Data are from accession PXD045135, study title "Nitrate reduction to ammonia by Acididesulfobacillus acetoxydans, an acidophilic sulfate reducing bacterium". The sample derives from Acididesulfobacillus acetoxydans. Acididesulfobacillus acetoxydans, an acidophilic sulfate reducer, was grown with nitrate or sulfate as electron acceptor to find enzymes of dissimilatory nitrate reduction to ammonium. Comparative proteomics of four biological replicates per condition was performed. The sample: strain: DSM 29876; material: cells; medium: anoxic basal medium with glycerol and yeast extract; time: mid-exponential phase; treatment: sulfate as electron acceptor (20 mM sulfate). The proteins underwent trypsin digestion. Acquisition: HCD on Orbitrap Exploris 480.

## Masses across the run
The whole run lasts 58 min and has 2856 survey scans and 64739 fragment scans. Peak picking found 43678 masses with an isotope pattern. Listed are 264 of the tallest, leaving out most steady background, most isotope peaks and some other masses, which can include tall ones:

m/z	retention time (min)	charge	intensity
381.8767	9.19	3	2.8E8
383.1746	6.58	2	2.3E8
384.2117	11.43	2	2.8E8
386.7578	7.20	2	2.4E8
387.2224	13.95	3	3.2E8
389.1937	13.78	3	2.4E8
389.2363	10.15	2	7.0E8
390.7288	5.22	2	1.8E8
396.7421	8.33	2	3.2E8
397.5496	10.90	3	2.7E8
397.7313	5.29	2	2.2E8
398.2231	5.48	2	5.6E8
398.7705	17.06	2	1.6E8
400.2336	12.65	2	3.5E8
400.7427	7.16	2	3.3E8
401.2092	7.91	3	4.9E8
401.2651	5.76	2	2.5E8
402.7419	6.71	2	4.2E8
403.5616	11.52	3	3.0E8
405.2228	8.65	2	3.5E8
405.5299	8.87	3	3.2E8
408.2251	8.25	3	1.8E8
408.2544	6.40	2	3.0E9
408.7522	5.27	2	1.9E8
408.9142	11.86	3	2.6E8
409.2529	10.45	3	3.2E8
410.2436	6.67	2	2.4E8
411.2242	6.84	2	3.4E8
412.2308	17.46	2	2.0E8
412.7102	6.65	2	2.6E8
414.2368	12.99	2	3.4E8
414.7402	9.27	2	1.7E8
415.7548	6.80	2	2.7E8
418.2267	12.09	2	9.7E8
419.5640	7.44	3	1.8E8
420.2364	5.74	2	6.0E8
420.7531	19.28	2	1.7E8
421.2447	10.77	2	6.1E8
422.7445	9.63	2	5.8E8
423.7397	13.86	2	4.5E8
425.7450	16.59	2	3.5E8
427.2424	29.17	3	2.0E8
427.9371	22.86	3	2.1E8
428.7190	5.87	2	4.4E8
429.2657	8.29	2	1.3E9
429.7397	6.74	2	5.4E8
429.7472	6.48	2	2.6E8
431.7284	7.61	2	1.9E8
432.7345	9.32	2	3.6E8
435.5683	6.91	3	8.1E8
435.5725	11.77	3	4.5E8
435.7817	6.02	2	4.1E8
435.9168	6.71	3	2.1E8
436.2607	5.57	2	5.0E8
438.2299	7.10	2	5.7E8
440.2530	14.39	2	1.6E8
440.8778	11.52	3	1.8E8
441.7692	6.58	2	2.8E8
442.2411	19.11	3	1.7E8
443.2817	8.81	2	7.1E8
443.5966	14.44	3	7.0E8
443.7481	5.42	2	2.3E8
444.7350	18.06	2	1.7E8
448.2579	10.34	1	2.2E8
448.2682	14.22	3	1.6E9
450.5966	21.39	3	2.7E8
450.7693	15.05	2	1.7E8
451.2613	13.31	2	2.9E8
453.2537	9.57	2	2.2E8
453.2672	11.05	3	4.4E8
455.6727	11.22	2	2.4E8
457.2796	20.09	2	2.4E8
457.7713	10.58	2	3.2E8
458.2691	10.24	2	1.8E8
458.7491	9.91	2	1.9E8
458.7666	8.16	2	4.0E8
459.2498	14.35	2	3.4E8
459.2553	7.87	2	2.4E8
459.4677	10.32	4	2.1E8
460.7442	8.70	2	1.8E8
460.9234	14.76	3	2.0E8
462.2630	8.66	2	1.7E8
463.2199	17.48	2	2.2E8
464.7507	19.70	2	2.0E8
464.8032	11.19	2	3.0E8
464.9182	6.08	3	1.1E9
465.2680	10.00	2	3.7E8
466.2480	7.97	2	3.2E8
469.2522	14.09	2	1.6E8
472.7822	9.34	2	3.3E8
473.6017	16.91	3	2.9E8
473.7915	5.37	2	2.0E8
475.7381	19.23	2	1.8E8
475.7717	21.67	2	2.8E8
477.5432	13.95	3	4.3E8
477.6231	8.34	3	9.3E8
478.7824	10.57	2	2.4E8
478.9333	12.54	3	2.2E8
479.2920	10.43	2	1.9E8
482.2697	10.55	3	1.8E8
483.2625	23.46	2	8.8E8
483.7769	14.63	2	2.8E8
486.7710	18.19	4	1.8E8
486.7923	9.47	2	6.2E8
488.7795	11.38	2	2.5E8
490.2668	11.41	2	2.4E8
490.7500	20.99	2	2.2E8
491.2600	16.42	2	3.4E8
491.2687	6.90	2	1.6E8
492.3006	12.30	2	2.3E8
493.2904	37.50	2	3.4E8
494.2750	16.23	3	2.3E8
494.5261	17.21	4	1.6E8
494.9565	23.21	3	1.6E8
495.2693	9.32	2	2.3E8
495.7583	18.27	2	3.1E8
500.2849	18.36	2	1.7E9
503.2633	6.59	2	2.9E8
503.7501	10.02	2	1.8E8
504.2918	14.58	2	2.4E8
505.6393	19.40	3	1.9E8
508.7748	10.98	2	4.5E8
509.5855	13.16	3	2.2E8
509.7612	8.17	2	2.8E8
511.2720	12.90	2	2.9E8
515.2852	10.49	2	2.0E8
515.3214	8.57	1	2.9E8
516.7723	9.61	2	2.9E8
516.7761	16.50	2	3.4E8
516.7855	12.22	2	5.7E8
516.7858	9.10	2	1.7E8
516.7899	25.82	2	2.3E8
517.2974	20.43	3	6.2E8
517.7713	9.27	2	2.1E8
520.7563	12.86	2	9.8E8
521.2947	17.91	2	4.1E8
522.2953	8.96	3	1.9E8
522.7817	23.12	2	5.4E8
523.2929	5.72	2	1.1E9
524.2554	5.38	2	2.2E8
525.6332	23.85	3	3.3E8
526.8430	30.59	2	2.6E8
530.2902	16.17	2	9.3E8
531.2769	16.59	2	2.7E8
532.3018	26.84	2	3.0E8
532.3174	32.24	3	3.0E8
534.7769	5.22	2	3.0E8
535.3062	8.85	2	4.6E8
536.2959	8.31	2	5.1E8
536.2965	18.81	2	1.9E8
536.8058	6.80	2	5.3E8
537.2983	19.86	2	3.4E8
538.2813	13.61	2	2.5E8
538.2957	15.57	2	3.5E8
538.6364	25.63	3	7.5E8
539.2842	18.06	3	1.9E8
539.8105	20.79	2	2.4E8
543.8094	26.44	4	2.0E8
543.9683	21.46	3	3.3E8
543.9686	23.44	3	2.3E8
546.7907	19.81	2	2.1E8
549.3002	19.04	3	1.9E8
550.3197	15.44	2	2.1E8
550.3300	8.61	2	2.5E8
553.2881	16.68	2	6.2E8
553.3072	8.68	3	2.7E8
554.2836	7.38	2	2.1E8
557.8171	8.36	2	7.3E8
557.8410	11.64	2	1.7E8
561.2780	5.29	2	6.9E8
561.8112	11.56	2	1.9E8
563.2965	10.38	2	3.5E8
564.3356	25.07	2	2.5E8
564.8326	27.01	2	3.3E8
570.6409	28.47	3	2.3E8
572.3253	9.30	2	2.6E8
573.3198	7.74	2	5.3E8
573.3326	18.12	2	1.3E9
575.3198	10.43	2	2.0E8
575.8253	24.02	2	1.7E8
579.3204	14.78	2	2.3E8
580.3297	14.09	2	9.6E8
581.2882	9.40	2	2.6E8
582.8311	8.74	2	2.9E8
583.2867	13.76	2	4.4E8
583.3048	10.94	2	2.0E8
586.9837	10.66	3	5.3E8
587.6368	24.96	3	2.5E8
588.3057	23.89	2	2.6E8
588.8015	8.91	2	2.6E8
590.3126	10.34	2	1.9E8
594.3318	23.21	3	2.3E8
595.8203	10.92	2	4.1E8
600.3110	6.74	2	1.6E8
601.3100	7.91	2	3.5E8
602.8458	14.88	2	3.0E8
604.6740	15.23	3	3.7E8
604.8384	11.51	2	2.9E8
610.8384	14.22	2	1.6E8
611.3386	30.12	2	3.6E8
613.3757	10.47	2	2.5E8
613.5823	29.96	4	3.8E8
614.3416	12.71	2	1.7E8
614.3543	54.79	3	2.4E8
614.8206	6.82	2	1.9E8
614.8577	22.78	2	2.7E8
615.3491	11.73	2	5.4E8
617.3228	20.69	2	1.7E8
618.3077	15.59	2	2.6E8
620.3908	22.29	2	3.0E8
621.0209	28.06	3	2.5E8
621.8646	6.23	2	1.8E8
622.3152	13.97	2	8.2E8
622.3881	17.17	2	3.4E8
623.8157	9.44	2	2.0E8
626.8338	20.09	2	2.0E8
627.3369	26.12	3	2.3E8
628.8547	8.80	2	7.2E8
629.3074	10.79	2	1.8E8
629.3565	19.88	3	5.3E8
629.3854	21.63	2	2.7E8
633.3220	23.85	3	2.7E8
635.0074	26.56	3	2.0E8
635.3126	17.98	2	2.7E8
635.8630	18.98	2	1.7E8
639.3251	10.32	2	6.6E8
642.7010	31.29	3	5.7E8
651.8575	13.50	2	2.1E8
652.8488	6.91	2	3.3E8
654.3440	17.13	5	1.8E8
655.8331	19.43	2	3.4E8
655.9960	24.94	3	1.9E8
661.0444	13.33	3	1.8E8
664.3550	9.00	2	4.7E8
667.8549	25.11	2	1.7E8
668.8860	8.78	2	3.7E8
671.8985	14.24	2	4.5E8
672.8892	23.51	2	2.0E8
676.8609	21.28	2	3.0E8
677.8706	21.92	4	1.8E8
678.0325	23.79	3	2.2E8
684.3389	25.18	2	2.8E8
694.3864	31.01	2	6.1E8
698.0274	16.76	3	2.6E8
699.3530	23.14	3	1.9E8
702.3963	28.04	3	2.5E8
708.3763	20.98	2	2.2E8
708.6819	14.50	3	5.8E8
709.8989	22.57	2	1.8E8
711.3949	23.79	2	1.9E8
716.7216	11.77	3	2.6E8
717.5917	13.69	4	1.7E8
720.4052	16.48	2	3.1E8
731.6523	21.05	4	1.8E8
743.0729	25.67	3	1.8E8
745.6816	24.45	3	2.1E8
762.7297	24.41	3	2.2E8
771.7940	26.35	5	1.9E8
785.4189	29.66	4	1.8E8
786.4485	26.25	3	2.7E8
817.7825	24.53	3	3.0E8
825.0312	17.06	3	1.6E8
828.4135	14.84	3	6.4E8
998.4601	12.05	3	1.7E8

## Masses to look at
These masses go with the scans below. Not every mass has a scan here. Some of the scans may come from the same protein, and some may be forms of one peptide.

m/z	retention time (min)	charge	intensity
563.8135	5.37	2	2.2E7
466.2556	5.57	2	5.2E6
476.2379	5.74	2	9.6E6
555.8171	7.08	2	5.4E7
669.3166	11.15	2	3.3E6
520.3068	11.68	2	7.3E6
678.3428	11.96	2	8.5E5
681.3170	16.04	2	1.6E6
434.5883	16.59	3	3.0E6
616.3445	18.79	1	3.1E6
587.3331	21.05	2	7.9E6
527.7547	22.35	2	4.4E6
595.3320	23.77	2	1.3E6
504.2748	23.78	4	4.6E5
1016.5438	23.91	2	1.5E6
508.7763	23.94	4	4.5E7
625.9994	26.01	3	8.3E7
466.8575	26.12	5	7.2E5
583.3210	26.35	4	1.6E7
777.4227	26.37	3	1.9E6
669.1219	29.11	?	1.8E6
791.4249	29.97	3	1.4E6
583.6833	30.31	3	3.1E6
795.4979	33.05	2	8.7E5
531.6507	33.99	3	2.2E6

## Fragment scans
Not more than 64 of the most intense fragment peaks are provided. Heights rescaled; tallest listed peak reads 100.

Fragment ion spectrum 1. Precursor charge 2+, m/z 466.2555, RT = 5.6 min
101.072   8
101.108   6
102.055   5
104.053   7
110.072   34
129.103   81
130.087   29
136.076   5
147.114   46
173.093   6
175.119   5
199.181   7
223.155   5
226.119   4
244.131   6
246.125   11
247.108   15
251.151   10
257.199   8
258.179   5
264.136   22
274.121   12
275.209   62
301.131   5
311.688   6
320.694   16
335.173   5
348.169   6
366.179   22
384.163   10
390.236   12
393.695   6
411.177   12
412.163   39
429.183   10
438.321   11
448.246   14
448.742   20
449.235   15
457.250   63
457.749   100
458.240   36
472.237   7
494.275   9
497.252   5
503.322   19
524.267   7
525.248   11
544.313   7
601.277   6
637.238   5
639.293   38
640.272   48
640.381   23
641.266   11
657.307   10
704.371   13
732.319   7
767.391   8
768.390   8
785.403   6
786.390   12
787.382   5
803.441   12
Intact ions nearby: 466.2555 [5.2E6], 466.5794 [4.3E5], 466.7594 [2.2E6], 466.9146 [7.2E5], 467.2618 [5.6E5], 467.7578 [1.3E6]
Marked peaks: y1-H2O at 129.103 | prec-H2O^2+ at 457.250 | y2 at 275.209 | b5-NH3 at 640.272 | y1 at 147.114 | b3-NH3 at 412.163 | b5-H2O at 639.293 | H immonium at 110.072 | y1-NH3 at 130.087 | y5 at 640.381 | a2 at 264.136 | int(HLD) at 366.179 | y4 at 503.322 | y5^2+ at 320.694 | y3 at 390.236 | b3-H2O at 411.177 | y6 at 803.441 | b2-H2O at 274.121 | b4-NH3 at 525.248 | int(HL) at 251.151 | b5 at 657.307 | int(HLDK) at 494.275 | a1 at 101.072 | y2-H2O at 257.199 | b6-H2O at 767.391 | b4-H2O at 524.267 | b6 at 785.403 | y5-H2O^2+ at 311.688 | int(DK) at 244.131 | K immonium at 101.108 | y2-NH3 at 258.179 | int(YH) at 301.131 | int(HL-CO) at 223.155 | Y immonium at 136.076
Leading candidate: QYHLDKK [0.99]
From: D-ribose-binding protein (DEACI_0955, A0A8S0W7J6)

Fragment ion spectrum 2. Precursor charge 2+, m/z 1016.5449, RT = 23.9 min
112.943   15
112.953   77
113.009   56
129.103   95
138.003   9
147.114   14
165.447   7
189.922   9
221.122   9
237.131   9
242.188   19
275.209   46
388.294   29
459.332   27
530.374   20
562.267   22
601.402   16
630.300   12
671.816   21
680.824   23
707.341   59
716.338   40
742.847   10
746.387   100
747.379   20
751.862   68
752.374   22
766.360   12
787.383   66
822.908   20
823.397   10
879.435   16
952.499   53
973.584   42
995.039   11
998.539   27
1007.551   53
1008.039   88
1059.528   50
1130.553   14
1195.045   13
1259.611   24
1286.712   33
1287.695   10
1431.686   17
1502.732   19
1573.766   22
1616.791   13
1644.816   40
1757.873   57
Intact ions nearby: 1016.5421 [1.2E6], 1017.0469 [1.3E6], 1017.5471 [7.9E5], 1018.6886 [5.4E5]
Marked peaks: b6 at 746.387 | y1-H2O at 129.103 | prec-NH3^2+ at 1008.039 | b14^2+ at 751.862 | b15^2+ at 787.383 | b13-H2O^2+ at 707.341 | b17 at 1757.873 | prec-H2O^2+ at 1007.551 | b9 at 1059.528 | y2 at 275.209 | y10 at 973.584 | b13^2+ at 716.338 | b16 at 1644.816 | y13 at 1286.712 | y3 at 388.294 | y4 at 459.332 | b11 at 1259.611 | b12^2+ at 680.824 | b4 at 562.267 | b15 at 1573.766 | b12-H2O^2+ at 671.816 | b16^2+ at 822.908 | y5 at 530.374 | int(LK) at 242.188 | b14 at 1502.732 | b13 at 1431.686 | y6 at 601.402 | b17^2+ at 879.435 | b10 at 1130.553 | y1 at 147.114 | b11^2+ at 630.300 | b14-H2O^2+ at 742.847
Leading candidate: RFEEALPTDAETAAAALKK [0.99]
From: Small ribosomal subunit protein bS20 (rpsT, A0A8S0W616)

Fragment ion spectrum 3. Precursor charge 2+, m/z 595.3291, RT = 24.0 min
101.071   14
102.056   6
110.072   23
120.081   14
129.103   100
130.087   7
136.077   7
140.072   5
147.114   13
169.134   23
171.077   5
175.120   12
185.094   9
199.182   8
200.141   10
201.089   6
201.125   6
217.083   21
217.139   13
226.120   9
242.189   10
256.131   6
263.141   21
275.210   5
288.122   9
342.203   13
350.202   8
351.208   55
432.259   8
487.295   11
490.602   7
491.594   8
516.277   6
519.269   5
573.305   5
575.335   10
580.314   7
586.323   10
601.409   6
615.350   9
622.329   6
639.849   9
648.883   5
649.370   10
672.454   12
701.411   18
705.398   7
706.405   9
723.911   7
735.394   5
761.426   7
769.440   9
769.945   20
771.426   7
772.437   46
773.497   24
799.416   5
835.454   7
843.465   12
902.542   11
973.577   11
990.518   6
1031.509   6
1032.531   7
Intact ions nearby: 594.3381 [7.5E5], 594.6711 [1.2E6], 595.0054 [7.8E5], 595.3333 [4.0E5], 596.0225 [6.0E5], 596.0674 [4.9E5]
Compared with scan 2, this peptide measures about 842.43 Da lighter. The peaks in common include scan 2's y1, y2, y6 and y10. Moved by the same mass: scan 2's b10 to 288.122 (b3 here).
Marked peaks: y1-H2O at 129.103 | y8 at 773.497 | b2 at 217.083 | y1 at 147.114 | y7 at 672.454 | y9 at 902.542 | y10 at 973.577 | y10^2+ at 487.295 | prec-H2O^2+ at 586.323 | b3 at 288.122 | y1-NH3 at 130.087 | y6 at 601.409 | E immonium at 102.056 | y2 at 275.210
Leading candidate: TDAETAAAALKK [0.99]
From: Small ribosomal subunit protein bS20 (rpsT, A0A8S0W616)

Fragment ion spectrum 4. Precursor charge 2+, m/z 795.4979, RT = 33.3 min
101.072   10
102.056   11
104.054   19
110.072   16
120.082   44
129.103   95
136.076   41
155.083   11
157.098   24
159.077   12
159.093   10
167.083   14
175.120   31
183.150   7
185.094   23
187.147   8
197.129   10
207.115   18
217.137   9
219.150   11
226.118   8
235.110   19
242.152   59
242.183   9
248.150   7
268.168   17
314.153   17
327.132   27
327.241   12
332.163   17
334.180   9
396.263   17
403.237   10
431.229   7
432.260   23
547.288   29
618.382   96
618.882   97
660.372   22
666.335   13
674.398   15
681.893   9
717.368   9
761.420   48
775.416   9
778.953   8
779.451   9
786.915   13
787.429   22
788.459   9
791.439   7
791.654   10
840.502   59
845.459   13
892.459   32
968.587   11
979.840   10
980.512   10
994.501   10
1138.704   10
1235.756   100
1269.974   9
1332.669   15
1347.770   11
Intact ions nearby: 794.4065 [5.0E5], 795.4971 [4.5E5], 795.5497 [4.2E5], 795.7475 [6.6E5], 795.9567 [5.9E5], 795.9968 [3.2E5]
Marked peaks: y12 at 1235.756 | y12^2+ iso1 at 618.882 | y12^2+ at 618.382 | y8 at 840.502 | b3 at 242.152 | y1 at 175.120 | int(PGLK) at 396.263 | int(IPG) at 268.168 | y9 at 968.587 | E immonium at 102.056 | a2 at 101.072 | y11 at 1138.704
Leading candidate: AGLIPGLKPALEAALR [0.90]
From: Homoserine kinase (thrB, A0A8S0X5H8)

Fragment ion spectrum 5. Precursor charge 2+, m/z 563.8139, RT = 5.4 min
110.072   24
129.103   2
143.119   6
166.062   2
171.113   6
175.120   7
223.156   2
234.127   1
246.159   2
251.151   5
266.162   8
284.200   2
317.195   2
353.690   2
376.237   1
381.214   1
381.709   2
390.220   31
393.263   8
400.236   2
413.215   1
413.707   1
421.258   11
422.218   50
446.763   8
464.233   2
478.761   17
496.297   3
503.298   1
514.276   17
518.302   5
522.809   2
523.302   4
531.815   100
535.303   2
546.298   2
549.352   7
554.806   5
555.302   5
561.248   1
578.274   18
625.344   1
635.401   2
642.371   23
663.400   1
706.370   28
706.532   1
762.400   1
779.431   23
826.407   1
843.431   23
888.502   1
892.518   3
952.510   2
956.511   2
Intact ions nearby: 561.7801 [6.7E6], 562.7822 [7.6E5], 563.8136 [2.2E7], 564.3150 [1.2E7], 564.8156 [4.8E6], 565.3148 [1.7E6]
Marked peaks: prec-CH4SO^2+ at 531.815 | y7^2+ at 422.218 | y7-CH4SO^2+ at 390.220 | y6 at 706.370 | H immonium at 110.072 | y6-CH4SO at 642.371 | y7-CH4SO at 779.431 | y7 at 843.431 | y5 at 578.274 | y8^2+ at 478.761 | y5-CH4SO at 514.276 | b4 at 421.258 | y8-CH4SO^2+ at 446.763 | int(HK) at 266.162 | a4 at 393.263 | y1 at 175.120 | b5 at 549.352 | a2 at 143.119 | b2 at 171.113 | prec-NH3^2+ at 555.302 | int(IH) at 251.151 | prec-H2O^2+ at 554.806 | y8-CH4SO at 892.518 | y6^2+ at 353.690 | a6 at 635.401 | y4 at 464.233 | int(IH-CO) at 223.156 | y8 at 956.511 | y9^2+ at 535.303 | b3 at 284.200 | y2 at 246.159 | b9 at 952.510 | y3 at 317.195 | y7-NH3 at 826.407 | y7-NH3^2+ at 413.707 | b6 at 663.400 | y5-NH3 at 561.248
Leading candidate: GLIHKNM(ox)AAR [0.99]
From: Small ribosomal subunit protein bS20 (rpsT, A0A8S0W616)

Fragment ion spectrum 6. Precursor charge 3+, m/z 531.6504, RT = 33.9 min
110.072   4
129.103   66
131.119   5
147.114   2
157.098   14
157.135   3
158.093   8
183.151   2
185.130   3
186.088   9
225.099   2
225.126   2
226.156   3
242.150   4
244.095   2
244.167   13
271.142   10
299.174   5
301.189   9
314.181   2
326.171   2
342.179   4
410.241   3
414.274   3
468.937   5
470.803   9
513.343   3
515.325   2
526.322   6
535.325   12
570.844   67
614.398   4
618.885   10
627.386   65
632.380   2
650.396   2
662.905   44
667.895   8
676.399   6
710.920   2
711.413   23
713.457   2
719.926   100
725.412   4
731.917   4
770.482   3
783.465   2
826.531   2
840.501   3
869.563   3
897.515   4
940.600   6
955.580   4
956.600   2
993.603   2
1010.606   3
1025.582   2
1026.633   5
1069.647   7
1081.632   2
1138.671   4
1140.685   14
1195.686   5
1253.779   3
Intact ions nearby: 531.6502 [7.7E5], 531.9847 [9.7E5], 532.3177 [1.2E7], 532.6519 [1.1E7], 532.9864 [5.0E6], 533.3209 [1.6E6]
Marked peaks: y1-H2O at 129.103 | y2 at 244.167 | y11^2+ at 618.885 | y12-NH3^2+ at 667.895 | y12^2+ at 676.399 | y9 at 1026.633 | y8 at 955.580 | y5 at 614.398 | b2 at 242.150 | y13-NH3^2+ at 731.917 | y2-H2O at 226.156 | y6 at 713.457 | y1 at 147.114 | b2-NH3 at 225.126 | y7 at 826.531
Leading candidate: LQDPLAELVKIEPK [0.90]
From: Protein tex (DEACI_0626, A0A8S0WX42)
Probable second peptide in the scan: GVNALAEAVRVTLGPK, 3+, precursor 532.32. Ions: b2 at 157.098 | b3 at 271.142 | y3 at 301.189 | b4 at 342.179 | y4 at 414.274 | y5 at 515.325 | y8 at 869.563 | y9 at 940.600 | y10 at 1069.647 | y11 at 1140.685

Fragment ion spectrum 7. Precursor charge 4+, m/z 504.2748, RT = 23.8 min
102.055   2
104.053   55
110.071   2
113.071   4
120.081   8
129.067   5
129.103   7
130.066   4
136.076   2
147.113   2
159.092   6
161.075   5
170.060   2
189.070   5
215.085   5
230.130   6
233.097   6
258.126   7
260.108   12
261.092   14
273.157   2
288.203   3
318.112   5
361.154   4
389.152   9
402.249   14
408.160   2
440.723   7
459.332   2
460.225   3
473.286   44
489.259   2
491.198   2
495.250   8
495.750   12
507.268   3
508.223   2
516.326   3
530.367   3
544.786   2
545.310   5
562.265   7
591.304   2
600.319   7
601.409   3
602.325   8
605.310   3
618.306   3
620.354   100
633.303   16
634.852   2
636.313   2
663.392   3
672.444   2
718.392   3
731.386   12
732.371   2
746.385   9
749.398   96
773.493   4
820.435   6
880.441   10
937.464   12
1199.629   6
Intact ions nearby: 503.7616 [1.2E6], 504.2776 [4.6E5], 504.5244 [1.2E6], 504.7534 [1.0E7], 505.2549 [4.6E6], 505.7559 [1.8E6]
Marked peaks: b5 at 633.303 | b6 at 746.385 | F immonium at 120.081 | y1-H2O at 129.103 | b4 at 562.265 | y8 at 773.493 | a5 at 605.310 | y5 at 530.367 | y15-NH3^2+ at 718.392 | y6 at 601.409 | y4 at 459.332 | y1 at 147.113 | E immonium at 102.055 | y7 at 672.444 | y13^2+ at 634.852
Leading candidate: RFEEALPT(-h2o)DAETAAAALKK [0.15] or RFEEALPTD(-h2o)AETAAAALKK [0.10] or RFEEALPTDAE(-h2o)TAAAALKK [0.10] or other [0.65]
The fragments leave the site open.
From: Small ribosomal subunit protein bS20 (rpsT, A0A8S0W616), if the peptide is right

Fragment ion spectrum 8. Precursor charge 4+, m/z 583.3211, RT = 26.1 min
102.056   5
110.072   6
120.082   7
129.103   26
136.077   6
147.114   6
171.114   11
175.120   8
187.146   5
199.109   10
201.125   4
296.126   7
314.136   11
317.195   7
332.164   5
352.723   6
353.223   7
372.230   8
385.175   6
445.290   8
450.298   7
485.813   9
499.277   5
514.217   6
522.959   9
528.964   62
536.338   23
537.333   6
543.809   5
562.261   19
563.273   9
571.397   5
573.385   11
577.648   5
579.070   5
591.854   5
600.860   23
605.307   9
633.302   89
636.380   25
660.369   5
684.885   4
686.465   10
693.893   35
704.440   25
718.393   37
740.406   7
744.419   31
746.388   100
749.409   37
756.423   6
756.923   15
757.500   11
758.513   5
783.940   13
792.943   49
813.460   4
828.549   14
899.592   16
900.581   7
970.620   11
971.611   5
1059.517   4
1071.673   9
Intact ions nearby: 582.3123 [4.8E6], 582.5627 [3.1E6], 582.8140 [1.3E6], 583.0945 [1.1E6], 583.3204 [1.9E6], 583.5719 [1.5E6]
Against scan 2, this peptide measures about 298.18 Da heavier. Recurring here: that scan's b4, b6 and b9. Shifted by that mass: scan 2's y1 to 445.290 (y4 here), y2 to 573.385 (y5 here), y3 to 686.465 (y6 here), y4 to 757.500 (y7 here), y5 to 828.549 (y8 here).
Marked peaks: b6 at 746.388 | b5 at 633.302 | y16^3+ at 528.964 | y16^2+ at 792.943 | a6 at 718.393 | y14^2+ at 693.893 | y15^2+ at 744.419 | y13^2+ at 636.380 | y11^2+ at 536.338 | y12^2+ at 600.860 | b4 at 562.261 | y9 at 899.592 | y8 at 828.549 | y16-H2O^2+ at 783.940 | y5 at 573.385 | int(PTD) at 314.136 | y10 at 970.620 | int(PT-CO) at 171.114 | y7 at 757.500 | y6 at 686.465 | int(PT) at 199.109 | y10^2+ at 485.813 | a5 at 605.307 | y11 at 1071.673 | y4 at 445.290 | y1 at 175.120 | F immonium at 120.082 | y9^2+ at 450.298 | int(PTD-H2O) at 296.126 | y3 at 317.195 | int(PTDA) at 385.175 | int(PTDAE) at 514.217 | E immonium at 102.056 | prec-NH3^4+ at 579.070 | y12-H2O^2+ at 591.854 | y14-H2O^2+ at 684.885 | b9 at 1059.517
Leading candidate: RFEEALPTDAETAAAALKKAAR [0.99]
From: Small ribosomal subunit protein bS20 (rpsT, A0A8S0W616)

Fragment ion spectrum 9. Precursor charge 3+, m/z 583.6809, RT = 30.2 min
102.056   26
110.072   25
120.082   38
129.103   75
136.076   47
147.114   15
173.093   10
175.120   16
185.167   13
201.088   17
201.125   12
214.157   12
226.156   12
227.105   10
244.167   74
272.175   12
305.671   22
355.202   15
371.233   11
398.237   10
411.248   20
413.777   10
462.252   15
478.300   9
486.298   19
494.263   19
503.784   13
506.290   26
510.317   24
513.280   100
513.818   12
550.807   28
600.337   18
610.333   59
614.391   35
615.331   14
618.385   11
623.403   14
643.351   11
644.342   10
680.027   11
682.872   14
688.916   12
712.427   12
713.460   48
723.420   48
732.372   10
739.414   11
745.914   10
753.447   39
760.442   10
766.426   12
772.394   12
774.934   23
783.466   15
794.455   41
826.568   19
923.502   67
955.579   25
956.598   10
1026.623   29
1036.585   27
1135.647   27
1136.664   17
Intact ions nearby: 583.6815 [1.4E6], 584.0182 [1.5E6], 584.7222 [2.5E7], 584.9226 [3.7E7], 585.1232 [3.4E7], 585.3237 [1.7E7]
Against scan 6, the neutral mass is about 156.09 Da heavier. Recurring here: that scan's y1, y2, y5, y6, y8 and y9.
Marked peaks: b4 at 513.280 | y1-H2O at 129.103 | y2 at 244.167 | b8 at 923.502 | b5 at 610.333 | b6 at 723.420 | y6 at 713.460 | b7 at 794.455 | b13^2+ at 753.447 | y5 at 614.391 | y9 at 1026.623 | b10 at 1135.647 | b9 at 1036.585 | E immonium at 102.056 | y8 at 955.579 | b5^2+ at 305.671 | y4 at 486.298 | int(AE) at 201.088 | y3-H2O at 355.202 | b8^2+ at 462.252 | y1 at 147.114 | y9^2+ at 513.818 | y2-H2O at 226.156 | b12^2+ at 688.916 | int(KIE) at 371.233 | int(EP) at 227.105 | y7^2+ at 413.777 | int(AE-CO) at 173.093 | y8^2+ at 478.300
Leading candidate: RLQDPLAELVKIEPK [0.99]
From: Protein tex (DEACI_0626, A0A8S0WX42)

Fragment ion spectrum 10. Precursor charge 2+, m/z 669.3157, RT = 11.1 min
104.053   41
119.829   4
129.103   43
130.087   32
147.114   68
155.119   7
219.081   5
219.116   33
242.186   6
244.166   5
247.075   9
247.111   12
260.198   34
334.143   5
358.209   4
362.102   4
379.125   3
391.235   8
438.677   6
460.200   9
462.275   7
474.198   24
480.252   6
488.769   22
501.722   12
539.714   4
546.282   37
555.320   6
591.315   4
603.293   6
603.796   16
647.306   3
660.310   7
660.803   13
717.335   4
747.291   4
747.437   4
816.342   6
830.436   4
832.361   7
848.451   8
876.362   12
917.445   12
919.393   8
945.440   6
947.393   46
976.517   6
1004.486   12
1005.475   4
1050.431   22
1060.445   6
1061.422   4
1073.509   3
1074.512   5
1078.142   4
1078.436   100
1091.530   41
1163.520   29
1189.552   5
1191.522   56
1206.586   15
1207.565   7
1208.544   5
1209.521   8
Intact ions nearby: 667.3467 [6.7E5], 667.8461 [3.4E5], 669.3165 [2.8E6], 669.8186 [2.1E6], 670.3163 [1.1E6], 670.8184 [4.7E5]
Marked peaks: b9 at 1078.436 | y1 at 147.114 | b10 at 1191.522 | b8 at 947.393 | y1-H2O at 129.103 | M immonium at 104.053 | y9 at 1091.530 | y9^2+ at 546.282 | y2 at 260.198 | y1-NH3 at 130.087 | a10 at 1163.520 | b8^2+ at 474.198 | y8^2+ at 488.769 | a9 at 1050.431 | y10^2+ at 603.796 | y10 at 1206.586 | prec-NH3^2+ at 660.803 | b7 at 876.362 | b2 at 247.075 | y3 at 391.235 | a8 at 919.393 | y7 at 848.451 | y4 at 462.275 | prec-H2O^2+ at 660.310 | b7^2+ at 438.677 | y2-H2O at 242.186 | y8-NH3^2+ at 480.252 | y8 at 976.517 | y9-NH3 at 1074.512 | a2 at 219.081 | y10-NH3 at 1189.552 | b9-NH3 at 1061.422 | b3 at 362.102 | b9^2+ at 539.714 | y5 at 591.315
Leading candidate: MDDQTREAMLK [0.98]
From: Uncharacterized protein (DEACI_0573, A0A8S0WFZ9)

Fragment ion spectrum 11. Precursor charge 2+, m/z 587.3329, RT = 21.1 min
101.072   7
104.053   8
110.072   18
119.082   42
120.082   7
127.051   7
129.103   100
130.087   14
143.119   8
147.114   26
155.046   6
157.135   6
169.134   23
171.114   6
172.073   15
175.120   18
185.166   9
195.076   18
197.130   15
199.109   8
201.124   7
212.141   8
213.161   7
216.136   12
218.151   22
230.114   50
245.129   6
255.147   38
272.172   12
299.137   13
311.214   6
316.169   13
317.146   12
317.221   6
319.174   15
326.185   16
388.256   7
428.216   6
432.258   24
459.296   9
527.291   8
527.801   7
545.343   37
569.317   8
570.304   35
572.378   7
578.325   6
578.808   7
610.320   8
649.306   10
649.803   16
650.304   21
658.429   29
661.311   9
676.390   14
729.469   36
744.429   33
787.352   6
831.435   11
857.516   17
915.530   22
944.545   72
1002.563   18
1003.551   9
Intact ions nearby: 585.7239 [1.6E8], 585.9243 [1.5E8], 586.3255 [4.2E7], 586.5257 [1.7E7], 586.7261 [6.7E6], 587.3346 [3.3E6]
Marked peaks: y1-H2O at 129.103 | y10 at 944.545 | b2 at 230.114 | y8 at 744.429 | y1 at 147.114 | y2 at 218.151 | y9 at 857.516 | y1-NH3 at 130.087 | b3-H2O at 299.137 | b3 at 317.146 | y5 at 459.296 | y6 at 572.378 | y4 at 388.256 | y2-NH3 at 201.124 | Q immonium at 101.072 | y11-H2O^2+ at 527.801 | y3 at 317.221 | prec-H2O^2+ at 578.325
Leading candidate: TQSLGDIAAVAK [0.99]
From: Protein tex (DEACI_0626, A0A8S0WX42)
Probable second peptide in the scan: GNSGEALLLSGR, 2+, precursor 587.32. Ions: b2 at 172.073 | y1 at 175.120 | y3 at 319.174 | y4 at 432.258 | y5 at 545.343 | y6 at 658.429 | y7 at 729.469 | y9 at 915.530 | y10 at 1002.563

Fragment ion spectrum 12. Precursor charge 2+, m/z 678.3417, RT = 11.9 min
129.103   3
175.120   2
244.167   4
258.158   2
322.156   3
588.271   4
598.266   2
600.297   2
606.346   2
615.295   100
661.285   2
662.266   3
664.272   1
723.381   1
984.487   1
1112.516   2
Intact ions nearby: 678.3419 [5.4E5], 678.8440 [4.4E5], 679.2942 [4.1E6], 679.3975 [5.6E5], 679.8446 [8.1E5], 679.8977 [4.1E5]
Marked peaks: b6-H2O at 615.295 | y2 at 244.167 | a2 at 129.103 | y10^2+ at 600.297 | b10 at 1112.516 | y6 at 723.381
Leading candidate: GVGQYQHDVQPK [0.55] or other [0.45]
From: Protein tex (DEACI_0626, A0A8S0WX42), if the peptide is right

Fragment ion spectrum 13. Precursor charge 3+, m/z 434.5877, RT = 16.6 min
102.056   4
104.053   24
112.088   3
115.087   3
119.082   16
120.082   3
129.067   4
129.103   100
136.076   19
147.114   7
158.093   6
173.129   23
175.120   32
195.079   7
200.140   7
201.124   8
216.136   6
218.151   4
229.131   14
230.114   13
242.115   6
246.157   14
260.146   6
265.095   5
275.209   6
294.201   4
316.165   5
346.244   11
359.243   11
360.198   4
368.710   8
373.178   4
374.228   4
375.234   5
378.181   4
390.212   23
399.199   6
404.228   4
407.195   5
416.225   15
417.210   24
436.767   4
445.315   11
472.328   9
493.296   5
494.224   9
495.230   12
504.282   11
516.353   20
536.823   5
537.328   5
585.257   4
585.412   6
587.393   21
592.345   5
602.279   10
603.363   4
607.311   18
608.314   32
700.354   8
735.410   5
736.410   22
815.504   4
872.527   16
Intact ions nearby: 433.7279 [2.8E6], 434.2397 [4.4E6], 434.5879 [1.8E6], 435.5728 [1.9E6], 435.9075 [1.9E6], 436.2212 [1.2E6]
Against scan 11, the neutral mass is about 128.09 Da heavier. The peaks in common include that scan's b2 and y1. Moved by the same mass: that scan's y2 to 346.244 (y3 here), y3 to 445.315 (y4 here), y4 to 516.353 (y5 here), y5 to 587.393 (y6 here), y8 to 872.527 (y9 here).
Marked peaks: y1-H2O at 129.103 | y6 at 587.393 | y5 at 516.353 | y9 at 872.527 | b2 at 230.114 | y4 at 445.315 | y3 at 346.244 | b6 at 602.279 | y1 at 147.114 | y2 at 275.209 | y12-NH3^2+ at 592.345 | y11^2+ iso1 at 537.328 | y11^2+ at 536.823 | y9^2+ at 436.767 | y8 at 815.504 | b6-NH3 at 585.257 | y6^2+ at 294.201
Leading candidate: TQSLGDIAAVAKK [0.99]
From: Protein tex (DEACI_0626, A0A8S0WX42)

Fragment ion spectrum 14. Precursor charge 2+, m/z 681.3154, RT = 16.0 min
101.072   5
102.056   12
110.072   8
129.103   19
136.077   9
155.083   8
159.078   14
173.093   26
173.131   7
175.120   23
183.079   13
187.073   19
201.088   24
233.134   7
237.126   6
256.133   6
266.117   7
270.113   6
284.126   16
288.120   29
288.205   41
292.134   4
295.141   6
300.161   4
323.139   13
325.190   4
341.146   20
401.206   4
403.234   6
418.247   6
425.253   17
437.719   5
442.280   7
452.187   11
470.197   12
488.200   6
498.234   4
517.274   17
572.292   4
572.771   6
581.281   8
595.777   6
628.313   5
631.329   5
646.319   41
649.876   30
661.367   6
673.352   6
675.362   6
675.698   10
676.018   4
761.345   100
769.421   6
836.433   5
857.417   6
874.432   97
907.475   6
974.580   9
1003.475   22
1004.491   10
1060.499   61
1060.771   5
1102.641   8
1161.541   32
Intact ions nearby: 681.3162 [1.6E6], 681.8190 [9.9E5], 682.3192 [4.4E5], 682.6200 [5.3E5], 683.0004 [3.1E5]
Marked peaks: y6 at 761.345 | y7 at 874.432 | y9 at 1060.499 | y5 at 646.319 | y2 at 288.205 | y10 at 1161.541 | int(TGE) at 288.120 | a2 at 173.093 | b2 at 201.088 | y1 at 175.120 | y8 at 1003.475 | b4-H2O at 341.146 | int(GE) at 187.073 | y4 at 517.274 | b3-H2O at 284.126 | int(TG) at 159.078 | b2-H2O at 183.079 | a1 at 102.056 | b5-H2O at 470.197 | y10^2+ at 581.281 | y3 at 403.234 | b5 at 488.200 | y7^2+ at 437.719 | y5-H2O at 628.313 | int(TGEL) at 401.206
Leading candidate: EATGELDENDLR [0.99]
From: Protein tex (DEACI_0626, A0A8S0WX42)

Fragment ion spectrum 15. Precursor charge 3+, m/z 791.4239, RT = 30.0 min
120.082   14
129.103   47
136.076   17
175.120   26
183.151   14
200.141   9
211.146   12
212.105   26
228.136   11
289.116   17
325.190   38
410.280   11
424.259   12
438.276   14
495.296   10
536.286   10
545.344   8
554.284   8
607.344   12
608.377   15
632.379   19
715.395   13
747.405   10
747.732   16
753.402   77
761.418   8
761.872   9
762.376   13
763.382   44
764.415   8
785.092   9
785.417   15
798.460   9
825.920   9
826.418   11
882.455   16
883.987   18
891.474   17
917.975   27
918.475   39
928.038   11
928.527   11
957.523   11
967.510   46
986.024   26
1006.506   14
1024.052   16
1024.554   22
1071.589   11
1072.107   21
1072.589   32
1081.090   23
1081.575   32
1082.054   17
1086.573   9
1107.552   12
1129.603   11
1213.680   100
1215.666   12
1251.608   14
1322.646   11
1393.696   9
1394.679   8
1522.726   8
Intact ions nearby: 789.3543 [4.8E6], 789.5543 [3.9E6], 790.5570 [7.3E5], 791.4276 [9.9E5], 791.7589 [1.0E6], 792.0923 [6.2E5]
Marked peaks: y10 at 1213.680 | int(GGP) at 212.105 | y1 at 175.120 | y17^2+ at 883.987 | b3 at 289.116 | prec-H2O^3+ at 785.417 | F immonium at 120.082 | y10^2+ at 607.344 | y18^2+ at 957.523 | y14^2+ at 798.460
Leading candidate: SSNLGFGGGPATIPLMQNEVVKR [0.90]
From: Chromate transporter (DEACI_4022, A0A8S0WA71)

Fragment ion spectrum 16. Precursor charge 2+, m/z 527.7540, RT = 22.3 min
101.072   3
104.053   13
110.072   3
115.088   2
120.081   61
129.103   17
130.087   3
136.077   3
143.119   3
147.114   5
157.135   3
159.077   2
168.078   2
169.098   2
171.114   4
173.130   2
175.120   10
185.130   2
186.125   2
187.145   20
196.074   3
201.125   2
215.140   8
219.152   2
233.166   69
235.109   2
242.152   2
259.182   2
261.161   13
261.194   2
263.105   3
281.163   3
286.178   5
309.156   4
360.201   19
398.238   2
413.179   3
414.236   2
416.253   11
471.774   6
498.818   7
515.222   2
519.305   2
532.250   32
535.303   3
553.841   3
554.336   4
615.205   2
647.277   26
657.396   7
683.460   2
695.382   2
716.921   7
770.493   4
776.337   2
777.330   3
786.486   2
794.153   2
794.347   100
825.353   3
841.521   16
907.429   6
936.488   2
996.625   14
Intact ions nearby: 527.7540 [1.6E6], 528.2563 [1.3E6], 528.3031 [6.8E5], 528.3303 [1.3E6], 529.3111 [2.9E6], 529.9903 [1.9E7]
Marked peaks: y7 at 794.347 | a2 at 233.166 | F immonium at 120.081 | y5 at 532.250 | y6 at 647.277 | y3 at 360.201 | b2 at 261.161 | y1 at 175.120 | y8 at 907.429 | Q immonium at 101.072 | int(FD) at 263.105 | y7-H2O at 776.337 | int(FD-CO) at 235.109 | y5-NH3 at 515.222
Leading candidate: FIFDGDGQR [0.99]
From: Pre-ATP-grasp domain protein (DEACI_0285, A0A8S0VYG1)
Probable second peptide in the scan: TLALLQPTAK, 2+, precursor 528.33. Ions: y1 at 147.114 | b2 at 215.140 | b3 at 286.178 | y4 at 416.253 | y6 at 657.396 | y8 at 841.521

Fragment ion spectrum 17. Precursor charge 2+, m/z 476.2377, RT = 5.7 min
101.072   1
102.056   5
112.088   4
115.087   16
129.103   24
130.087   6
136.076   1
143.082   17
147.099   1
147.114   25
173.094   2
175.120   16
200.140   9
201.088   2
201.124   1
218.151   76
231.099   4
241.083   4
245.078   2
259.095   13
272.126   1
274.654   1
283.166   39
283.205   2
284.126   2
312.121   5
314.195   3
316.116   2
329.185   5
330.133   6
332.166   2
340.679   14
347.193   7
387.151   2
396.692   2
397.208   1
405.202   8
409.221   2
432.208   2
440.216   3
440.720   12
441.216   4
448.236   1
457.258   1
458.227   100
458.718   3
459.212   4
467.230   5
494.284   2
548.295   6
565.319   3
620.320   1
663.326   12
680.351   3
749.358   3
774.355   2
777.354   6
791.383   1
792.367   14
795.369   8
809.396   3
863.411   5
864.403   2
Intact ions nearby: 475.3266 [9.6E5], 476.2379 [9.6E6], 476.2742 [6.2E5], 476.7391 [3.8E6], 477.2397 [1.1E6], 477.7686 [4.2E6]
Marked peaks: y4^2+ at 283.166 | b2 at 143.082 | y1 at 175.120 | a2 at 115.087 | y5^2+ at 340.679 | y6-NH3 at 792.367 | y5-NH3 at 663.326 | y7^2+ at 440.720 | y6^2+ at 405.202 | b7 at 777.354 | y4-NH3 at 548.295 | E immonium at 102.056 | prec-H2O^2+ at 467.230 | y7-NH3 at 863.411 | R-NH3 immonium at 112.088 | a7 at 749.358 | y5 at 680.351 | y6 at 809.396 | y2-NH3 at 314.195 | y4 at 565.319 | b4 at 387.151 | y5-NH3^2+ at 332.166 | y6-NH3^2+ at 396.692 | y3 at 494.284 | int(AED) at 316.116 | y7-NH3^2+ at 432.208 | b3 at 272.126 | Y immonium at 136.076 | y6-H2O at 791.383 | y4-NH3^2+ at 274.654
Leading candidate: AAEDAYRR [0.99]
From: Protein tex (DEACI_0626, A0A8S0WX42)

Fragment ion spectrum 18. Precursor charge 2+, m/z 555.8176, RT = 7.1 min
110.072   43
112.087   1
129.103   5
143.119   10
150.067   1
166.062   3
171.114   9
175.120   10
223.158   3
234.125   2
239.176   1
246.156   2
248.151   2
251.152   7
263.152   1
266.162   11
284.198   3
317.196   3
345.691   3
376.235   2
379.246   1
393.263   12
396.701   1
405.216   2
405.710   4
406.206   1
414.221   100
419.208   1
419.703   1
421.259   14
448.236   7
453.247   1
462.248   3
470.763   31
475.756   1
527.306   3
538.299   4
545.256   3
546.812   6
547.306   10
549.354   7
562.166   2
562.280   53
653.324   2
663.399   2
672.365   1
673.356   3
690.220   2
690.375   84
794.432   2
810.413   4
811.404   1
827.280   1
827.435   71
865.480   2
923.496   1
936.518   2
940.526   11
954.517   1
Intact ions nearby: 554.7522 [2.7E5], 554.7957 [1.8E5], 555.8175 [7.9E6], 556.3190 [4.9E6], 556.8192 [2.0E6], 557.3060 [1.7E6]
Against scan 5, the neutral mass is about 15.99 Da lighter. The peaks in common include scan 5's b2, b3, b4, b5, b6, y1, y2 and y3. Shifted by that mass, divided by the ion's charge: scan 5's b9 to 936.518, y4 to 448.236, y5 to 562.280, y6 to 690.375, y6^2+ to 345.691.
Marked peaks: y7^2+ at 414.221 | y6 at 690.375 | y7 at 827.435 | y5 at 562.280 | H immonium at 110.072 | y8^2+ at 470.763 | b4 at 421.259 | a4 at 393.263 | int(HK) at 266.162 | y8 at 940.526 | y1 at 175.120 | a2 at 143.119 | prec-NH3^2+ at 547.306 | b2 at 171.114 | y4 at 448.236 | int(IH) at 251.152 | b5 at 549.354 | prec-H2O^2+ at 546.812 | y7-NH3^2+ at 405.710 | y7-NH3 at 810.413 | int(IH-CO) at 223.158 | y9^2+ at 527.306 | b3 at 284.198 | y5-NH3 at 545.256 | y3 at 317.196 | y8-NH3^2+ at 462.248 | y6^2+ at 345.691 | y2 at 246.156 | b6 at 663.399 | b8 at 865.480 | b9 at 936.518 | b7 at 794.432 | int(IHK) at 379.246 | R-NH3 immonium at 112.087 | y8-NH3 at 923.496
Leading candidate: GLIHKNMAAR [0.99]
From: Small ribosomal subunit protein bS20 (rpsT, A0A8S0W616)

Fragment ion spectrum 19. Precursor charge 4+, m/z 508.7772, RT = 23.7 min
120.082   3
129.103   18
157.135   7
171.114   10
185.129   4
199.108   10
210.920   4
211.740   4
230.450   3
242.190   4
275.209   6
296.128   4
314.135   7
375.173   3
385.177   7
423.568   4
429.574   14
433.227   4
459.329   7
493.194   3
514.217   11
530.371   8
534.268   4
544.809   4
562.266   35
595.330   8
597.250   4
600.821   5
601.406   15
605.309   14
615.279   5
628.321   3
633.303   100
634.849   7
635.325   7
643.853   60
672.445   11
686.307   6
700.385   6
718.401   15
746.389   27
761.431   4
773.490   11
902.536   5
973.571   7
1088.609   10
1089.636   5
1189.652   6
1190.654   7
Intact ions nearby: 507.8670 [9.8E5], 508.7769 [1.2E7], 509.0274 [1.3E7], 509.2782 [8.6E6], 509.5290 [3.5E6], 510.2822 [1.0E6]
Same neutral mass as scan 2, at another charge and at about the same time. Shared peaks include that scan's b4, b6, y2, y4, y5, y6 and y10.
Marked peaks: b5 at 633.303 | y13^2+ at 643.853 | b4 at 562.266 | b6 at 746.389 | y1-H2O at 129.103 | y6 at 601.406 | y13^3+ at 429.574 | a5 at 605.309 | y7 at 672.445 | y8 at 773.490 | int(PTDAE) at 514.217 | int(PT) at 199.108 | int(PT-CO) at 171.114 | y11 at 1088.609 | y5 at 530.371 | y12^2+ at 595.330 | y13-H2O^2+ at 634.849 | int(PTD) at 314.135 | int(PTDA) at 385.177 | y12 iso1 at 1190.654 | y4 at 459.329 | y10 at 973.571 | int(AL-CO) at 157.135 | y2 at 275.209 | y12 at 1189.652 | y14^2+ at 700.385 | y9 at 902.536 | int(AL) at 185.129 | int(PTD-H2O) at 296.128 | b3 at 433.227 | a4 at 534.268 | int(LK) at 242.190 | y11^2+ at 544.809 | F immonium at 120.082
Leading candidate: RFEEALPTDAETAAAALKK [0.99]
From: Small ribosomal subunit protein bS20 (rpsT, A0A8S0W616)

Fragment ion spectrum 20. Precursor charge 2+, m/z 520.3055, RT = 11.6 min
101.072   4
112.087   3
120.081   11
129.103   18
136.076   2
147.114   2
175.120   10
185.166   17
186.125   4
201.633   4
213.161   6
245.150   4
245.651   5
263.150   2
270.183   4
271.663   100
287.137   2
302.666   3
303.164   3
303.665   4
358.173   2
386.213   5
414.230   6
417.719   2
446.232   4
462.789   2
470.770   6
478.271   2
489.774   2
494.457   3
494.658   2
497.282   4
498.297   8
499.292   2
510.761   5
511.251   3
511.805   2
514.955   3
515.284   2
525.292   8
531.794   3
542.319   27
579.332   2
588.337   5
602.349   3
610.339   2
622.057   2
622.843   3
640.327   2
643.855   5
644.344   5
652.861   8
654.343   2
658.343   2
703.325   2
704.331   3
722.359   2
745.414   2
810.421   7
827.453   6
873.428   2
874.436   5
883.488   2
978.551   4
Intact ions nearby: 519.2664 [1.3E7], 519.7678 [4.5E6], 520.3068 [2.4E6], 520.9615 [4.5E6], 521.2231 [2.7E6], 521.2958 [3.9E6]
Marked peaks: y5^2+ at 271.663 | y5 at 542.319 | a2 at 185.166 | y1 at 175.120 | y5-NH3 at 525.292 | b5 at 498.297 | y8-NH3 at 810.421 | b2 at 213.161 | y9^2+ at 470.770 | y8 at 827.453 | y8^2+ at 414.230 | b3 at 270.183 | R-NH3 immonium at 112.087 | y5-NH3^2+ at 263.150
Leading candidate: VIGLDPGRGR [0.99]
From: Protein tex (DEACI_0626, A0A8S0WX42)

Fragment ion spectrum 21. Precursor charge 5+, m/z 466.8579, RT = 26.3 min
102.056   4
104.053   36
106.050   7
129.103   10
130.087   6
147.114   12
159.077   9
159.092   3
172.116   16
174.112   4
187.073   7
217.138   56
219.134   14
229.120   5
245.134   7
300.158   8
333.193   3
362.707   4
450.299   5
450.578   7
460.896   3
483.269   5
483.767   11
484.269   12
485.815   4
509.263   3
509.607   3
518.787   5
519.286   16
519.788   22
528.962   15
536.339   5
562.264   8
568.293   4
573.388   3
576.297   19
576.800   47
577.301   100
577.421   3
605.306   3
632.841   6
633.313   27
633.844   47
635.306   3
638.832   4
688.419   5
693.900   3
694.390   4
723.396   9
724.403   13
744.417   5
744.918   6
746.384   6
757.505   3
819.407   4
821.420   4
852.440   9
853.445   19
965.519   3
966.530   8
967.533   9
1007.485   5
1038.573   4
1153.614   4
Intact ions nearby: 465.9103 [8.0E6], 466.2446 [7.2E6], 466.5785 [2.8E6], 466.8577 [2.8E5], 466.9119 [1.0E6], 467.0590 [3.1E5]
Same neutral mass as scan 8, at another charge and at about the same time. Shared peaks include scan 8's y5, y7, y9^2+, y10^2+, y11^2+, y14^2+, y15^2+ and y16^3+.
Marked peaks: b5 at 633.313 | y16^3+ at 528.962 | b4 at 562.264 | b6 at 746.384 | y15^2+ iso1 at 744.918 | y15^2+ at 744.417 | y11^2+ at 536.339 | y9^2+ at 450.299 | y10^2+ at 485.815 | E immonium at 102.056 | y14^2+ at 693.900 | y5 at 573.388 | a5 at 605.306 | y7 at 757.505
Leading candidate: RFEEALPTDAETAAAALKKAAR [0.90]
From: Small ribosomal subunit protein bS20 (rpsT, A0A8S0W616)

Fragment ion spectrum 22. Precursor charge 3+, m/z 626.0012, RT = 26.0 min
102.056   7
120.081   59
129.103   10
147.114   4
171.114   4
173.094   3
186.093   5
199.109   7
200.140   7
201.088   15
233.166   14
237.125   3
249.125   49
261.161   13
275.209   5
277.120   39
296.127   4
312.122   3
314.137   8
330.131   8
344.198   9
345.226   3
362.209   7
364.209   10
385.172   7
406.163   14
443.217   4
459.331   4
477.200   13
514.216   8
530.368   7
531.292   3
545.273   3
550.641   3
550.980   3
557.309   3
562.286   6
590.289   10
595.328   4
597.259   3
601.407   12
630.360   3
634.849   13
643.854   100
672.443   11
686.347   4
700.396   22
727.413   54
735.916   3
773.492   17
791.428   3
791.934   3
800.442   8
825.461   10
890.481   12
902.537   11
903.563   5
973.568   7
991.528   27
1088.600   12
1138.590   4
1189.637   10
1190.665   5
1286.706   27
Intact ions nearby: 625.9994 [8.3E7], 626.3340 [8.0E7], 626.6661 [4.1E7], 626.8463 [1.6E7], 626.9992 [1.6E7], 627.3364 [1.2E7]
Against scan 2, the neutral mass is about 156.09 Da lighter. Shared peaks include scan 2's y1, y2, y4, y5, y6, y10 and y13. Moved by the same mass: that scan's b4 to 406.163 (b3 here), b6 to 590.289 (b5 here).
Marked peaks: y13^2+ at 643.854 | F immonium at 120.081 | a2 at 249.125 | b2 at 277.120 | y13 at 1286.706 | y14^2+ at 700.396 | y8 at 773.492 | int(EA) at 201.088 | b3 at 406.163 | b4 at 477.200 | y13-H2O^2+ at 634.849 | y6 at 601.407 | y11 at 1088.600 | y7 at 672.443 | y9 at 902.537 | b5 at 590.289 | y1-H2O at 129.103 | y16^2+ at 800.442 | int(PTD) at 314.137 | int(PTDAE) at 514.216 | int(EEA) at 330.131 | y10 at 973.568 | E immonium at 102.056 | int(PTDA) at 385.172 | y5 at 530.368 | int(PT) at 199.109 | a5 at 562.286 | y2 at 275.209 | y12^2+ at 595.328 | y4 at 459.331 | int(EEAL) at 443.217 | int(PT-CO) at 171.114 | int(PTD-H2O) at 296.127 | y1 at 147.114 | y16-H2O^2+ iso1 at 791.934 | y15^2+ at 735.916 | int(EEA-H2O) at 312.122 | int(TA) at 173.094 | y16-H2O^2+ at 791.428
Leading candidate: FEEALPTDAETAAAALKK [0.99]
From: Small ribosomal subunit protein bS20 (rpsT, A0A8S0W616)
Probable second peptide in the scan: IFTYPVADAVR, 2+, precursor 626.34. Ions: b2 at 261.161 | y3 at 345.226 | b3 at 362.209 | y5 at 531.292 | y6 at 630.360 | y7 at 727.413 | y8 at 890.481 | y9 at 991.528 | y10 at 1138.590

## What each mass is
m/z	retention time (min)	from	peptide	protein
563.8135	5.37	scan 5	GLIHKNM(ox)AAR	rpsT
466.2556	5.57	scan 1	QYHLDKK	D-ribose-binding protein (A0A8S0W7J6)
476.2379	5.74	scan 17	AAEDAYRR	Protein tex (A0A8S0WX42)
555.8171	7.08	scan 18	GLIHKNMAAR	rpsT
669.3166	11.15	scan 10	MDDQTREAMLK	Uncharacterized protein (A0A8S0WFZ9)
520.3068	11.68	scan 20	VIGLDPGRGR	Protein tex (A0A8S0WX42)
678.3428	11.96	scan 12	GVGQYQHDVQPK (uncertain)	Protein tex (A0A8S0WX42), if the peptide is right
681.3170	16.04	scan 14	EATGELDENDLR	Protein tex (A0A8S0WX42)
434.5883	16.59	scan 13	TQSLGDIAAVAKK	Protein tex (A0A8S0WX42)
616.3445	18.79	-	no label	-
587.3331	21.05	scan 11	TQSLGDIAAVAK	Protein tex (A0A8S0WX42)
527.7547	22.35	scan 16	FIFDGDGQR	Pre-ATP-grasp domain protein (A0A8S0VYG1)
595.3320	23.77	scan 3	TDAETAAAALKK	rpsT
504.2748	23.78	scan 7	RFEEALPT(-h2o)DAETAAAALKK (only a guess)	rpsT, if the peptide is right
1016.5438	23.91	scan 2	RFEEALPTDAETAAAALKK	rpsT
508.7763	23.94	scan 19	RFEEALPTDAETAAAALKK	rpsT
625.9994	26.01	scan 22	FEEALPTDAETAAAALKK	rpsT
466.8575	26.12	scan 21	RFEEALPTDAETAAAALKKAAR	rpsT
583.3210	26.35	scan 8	RFEEALPTDAETAAAALKKAAR	rpsT
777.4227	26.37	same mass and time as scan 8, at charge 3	RFEEALPTDAETAAAALKKAAR	rpsT
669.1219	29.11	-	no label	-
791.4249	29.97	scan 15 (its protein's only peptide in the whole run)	SSNLGFGGGPATIPLMQNEVVKR	Chromate transporter (A0A8S0WA71) (rests on one peptide)
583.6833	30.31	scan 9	RLQDPLAELVKIEPK	Protein tex (A0A8S0WX42)
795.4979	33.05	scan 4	AGLIPGLKPALEAALR	thrB
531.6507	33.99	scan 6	LQDPLAELVKIEPK	Protein tex (A0A8S0WX42)

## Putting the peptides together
- Scans 2, 3, 5, 8, 18, 19, 21 and 22: 5 peptides of Small ribosomal subunit protein bS20 (rpsT, A0A8S0W616). These scans cover residues 34-55 and 64-73 of its 90 residues. Scan 7 may belong here too.
- Scans 6, 9, 11, 13, 14, 17 and 20: 7 peptides of Protein tex (DEACI_0626, A0A8S0WX42). These scans cover residues 65-76, 207-219, 288-295, 460-474 and 721-730 of its 738 residues. Scan 12 may belong here too.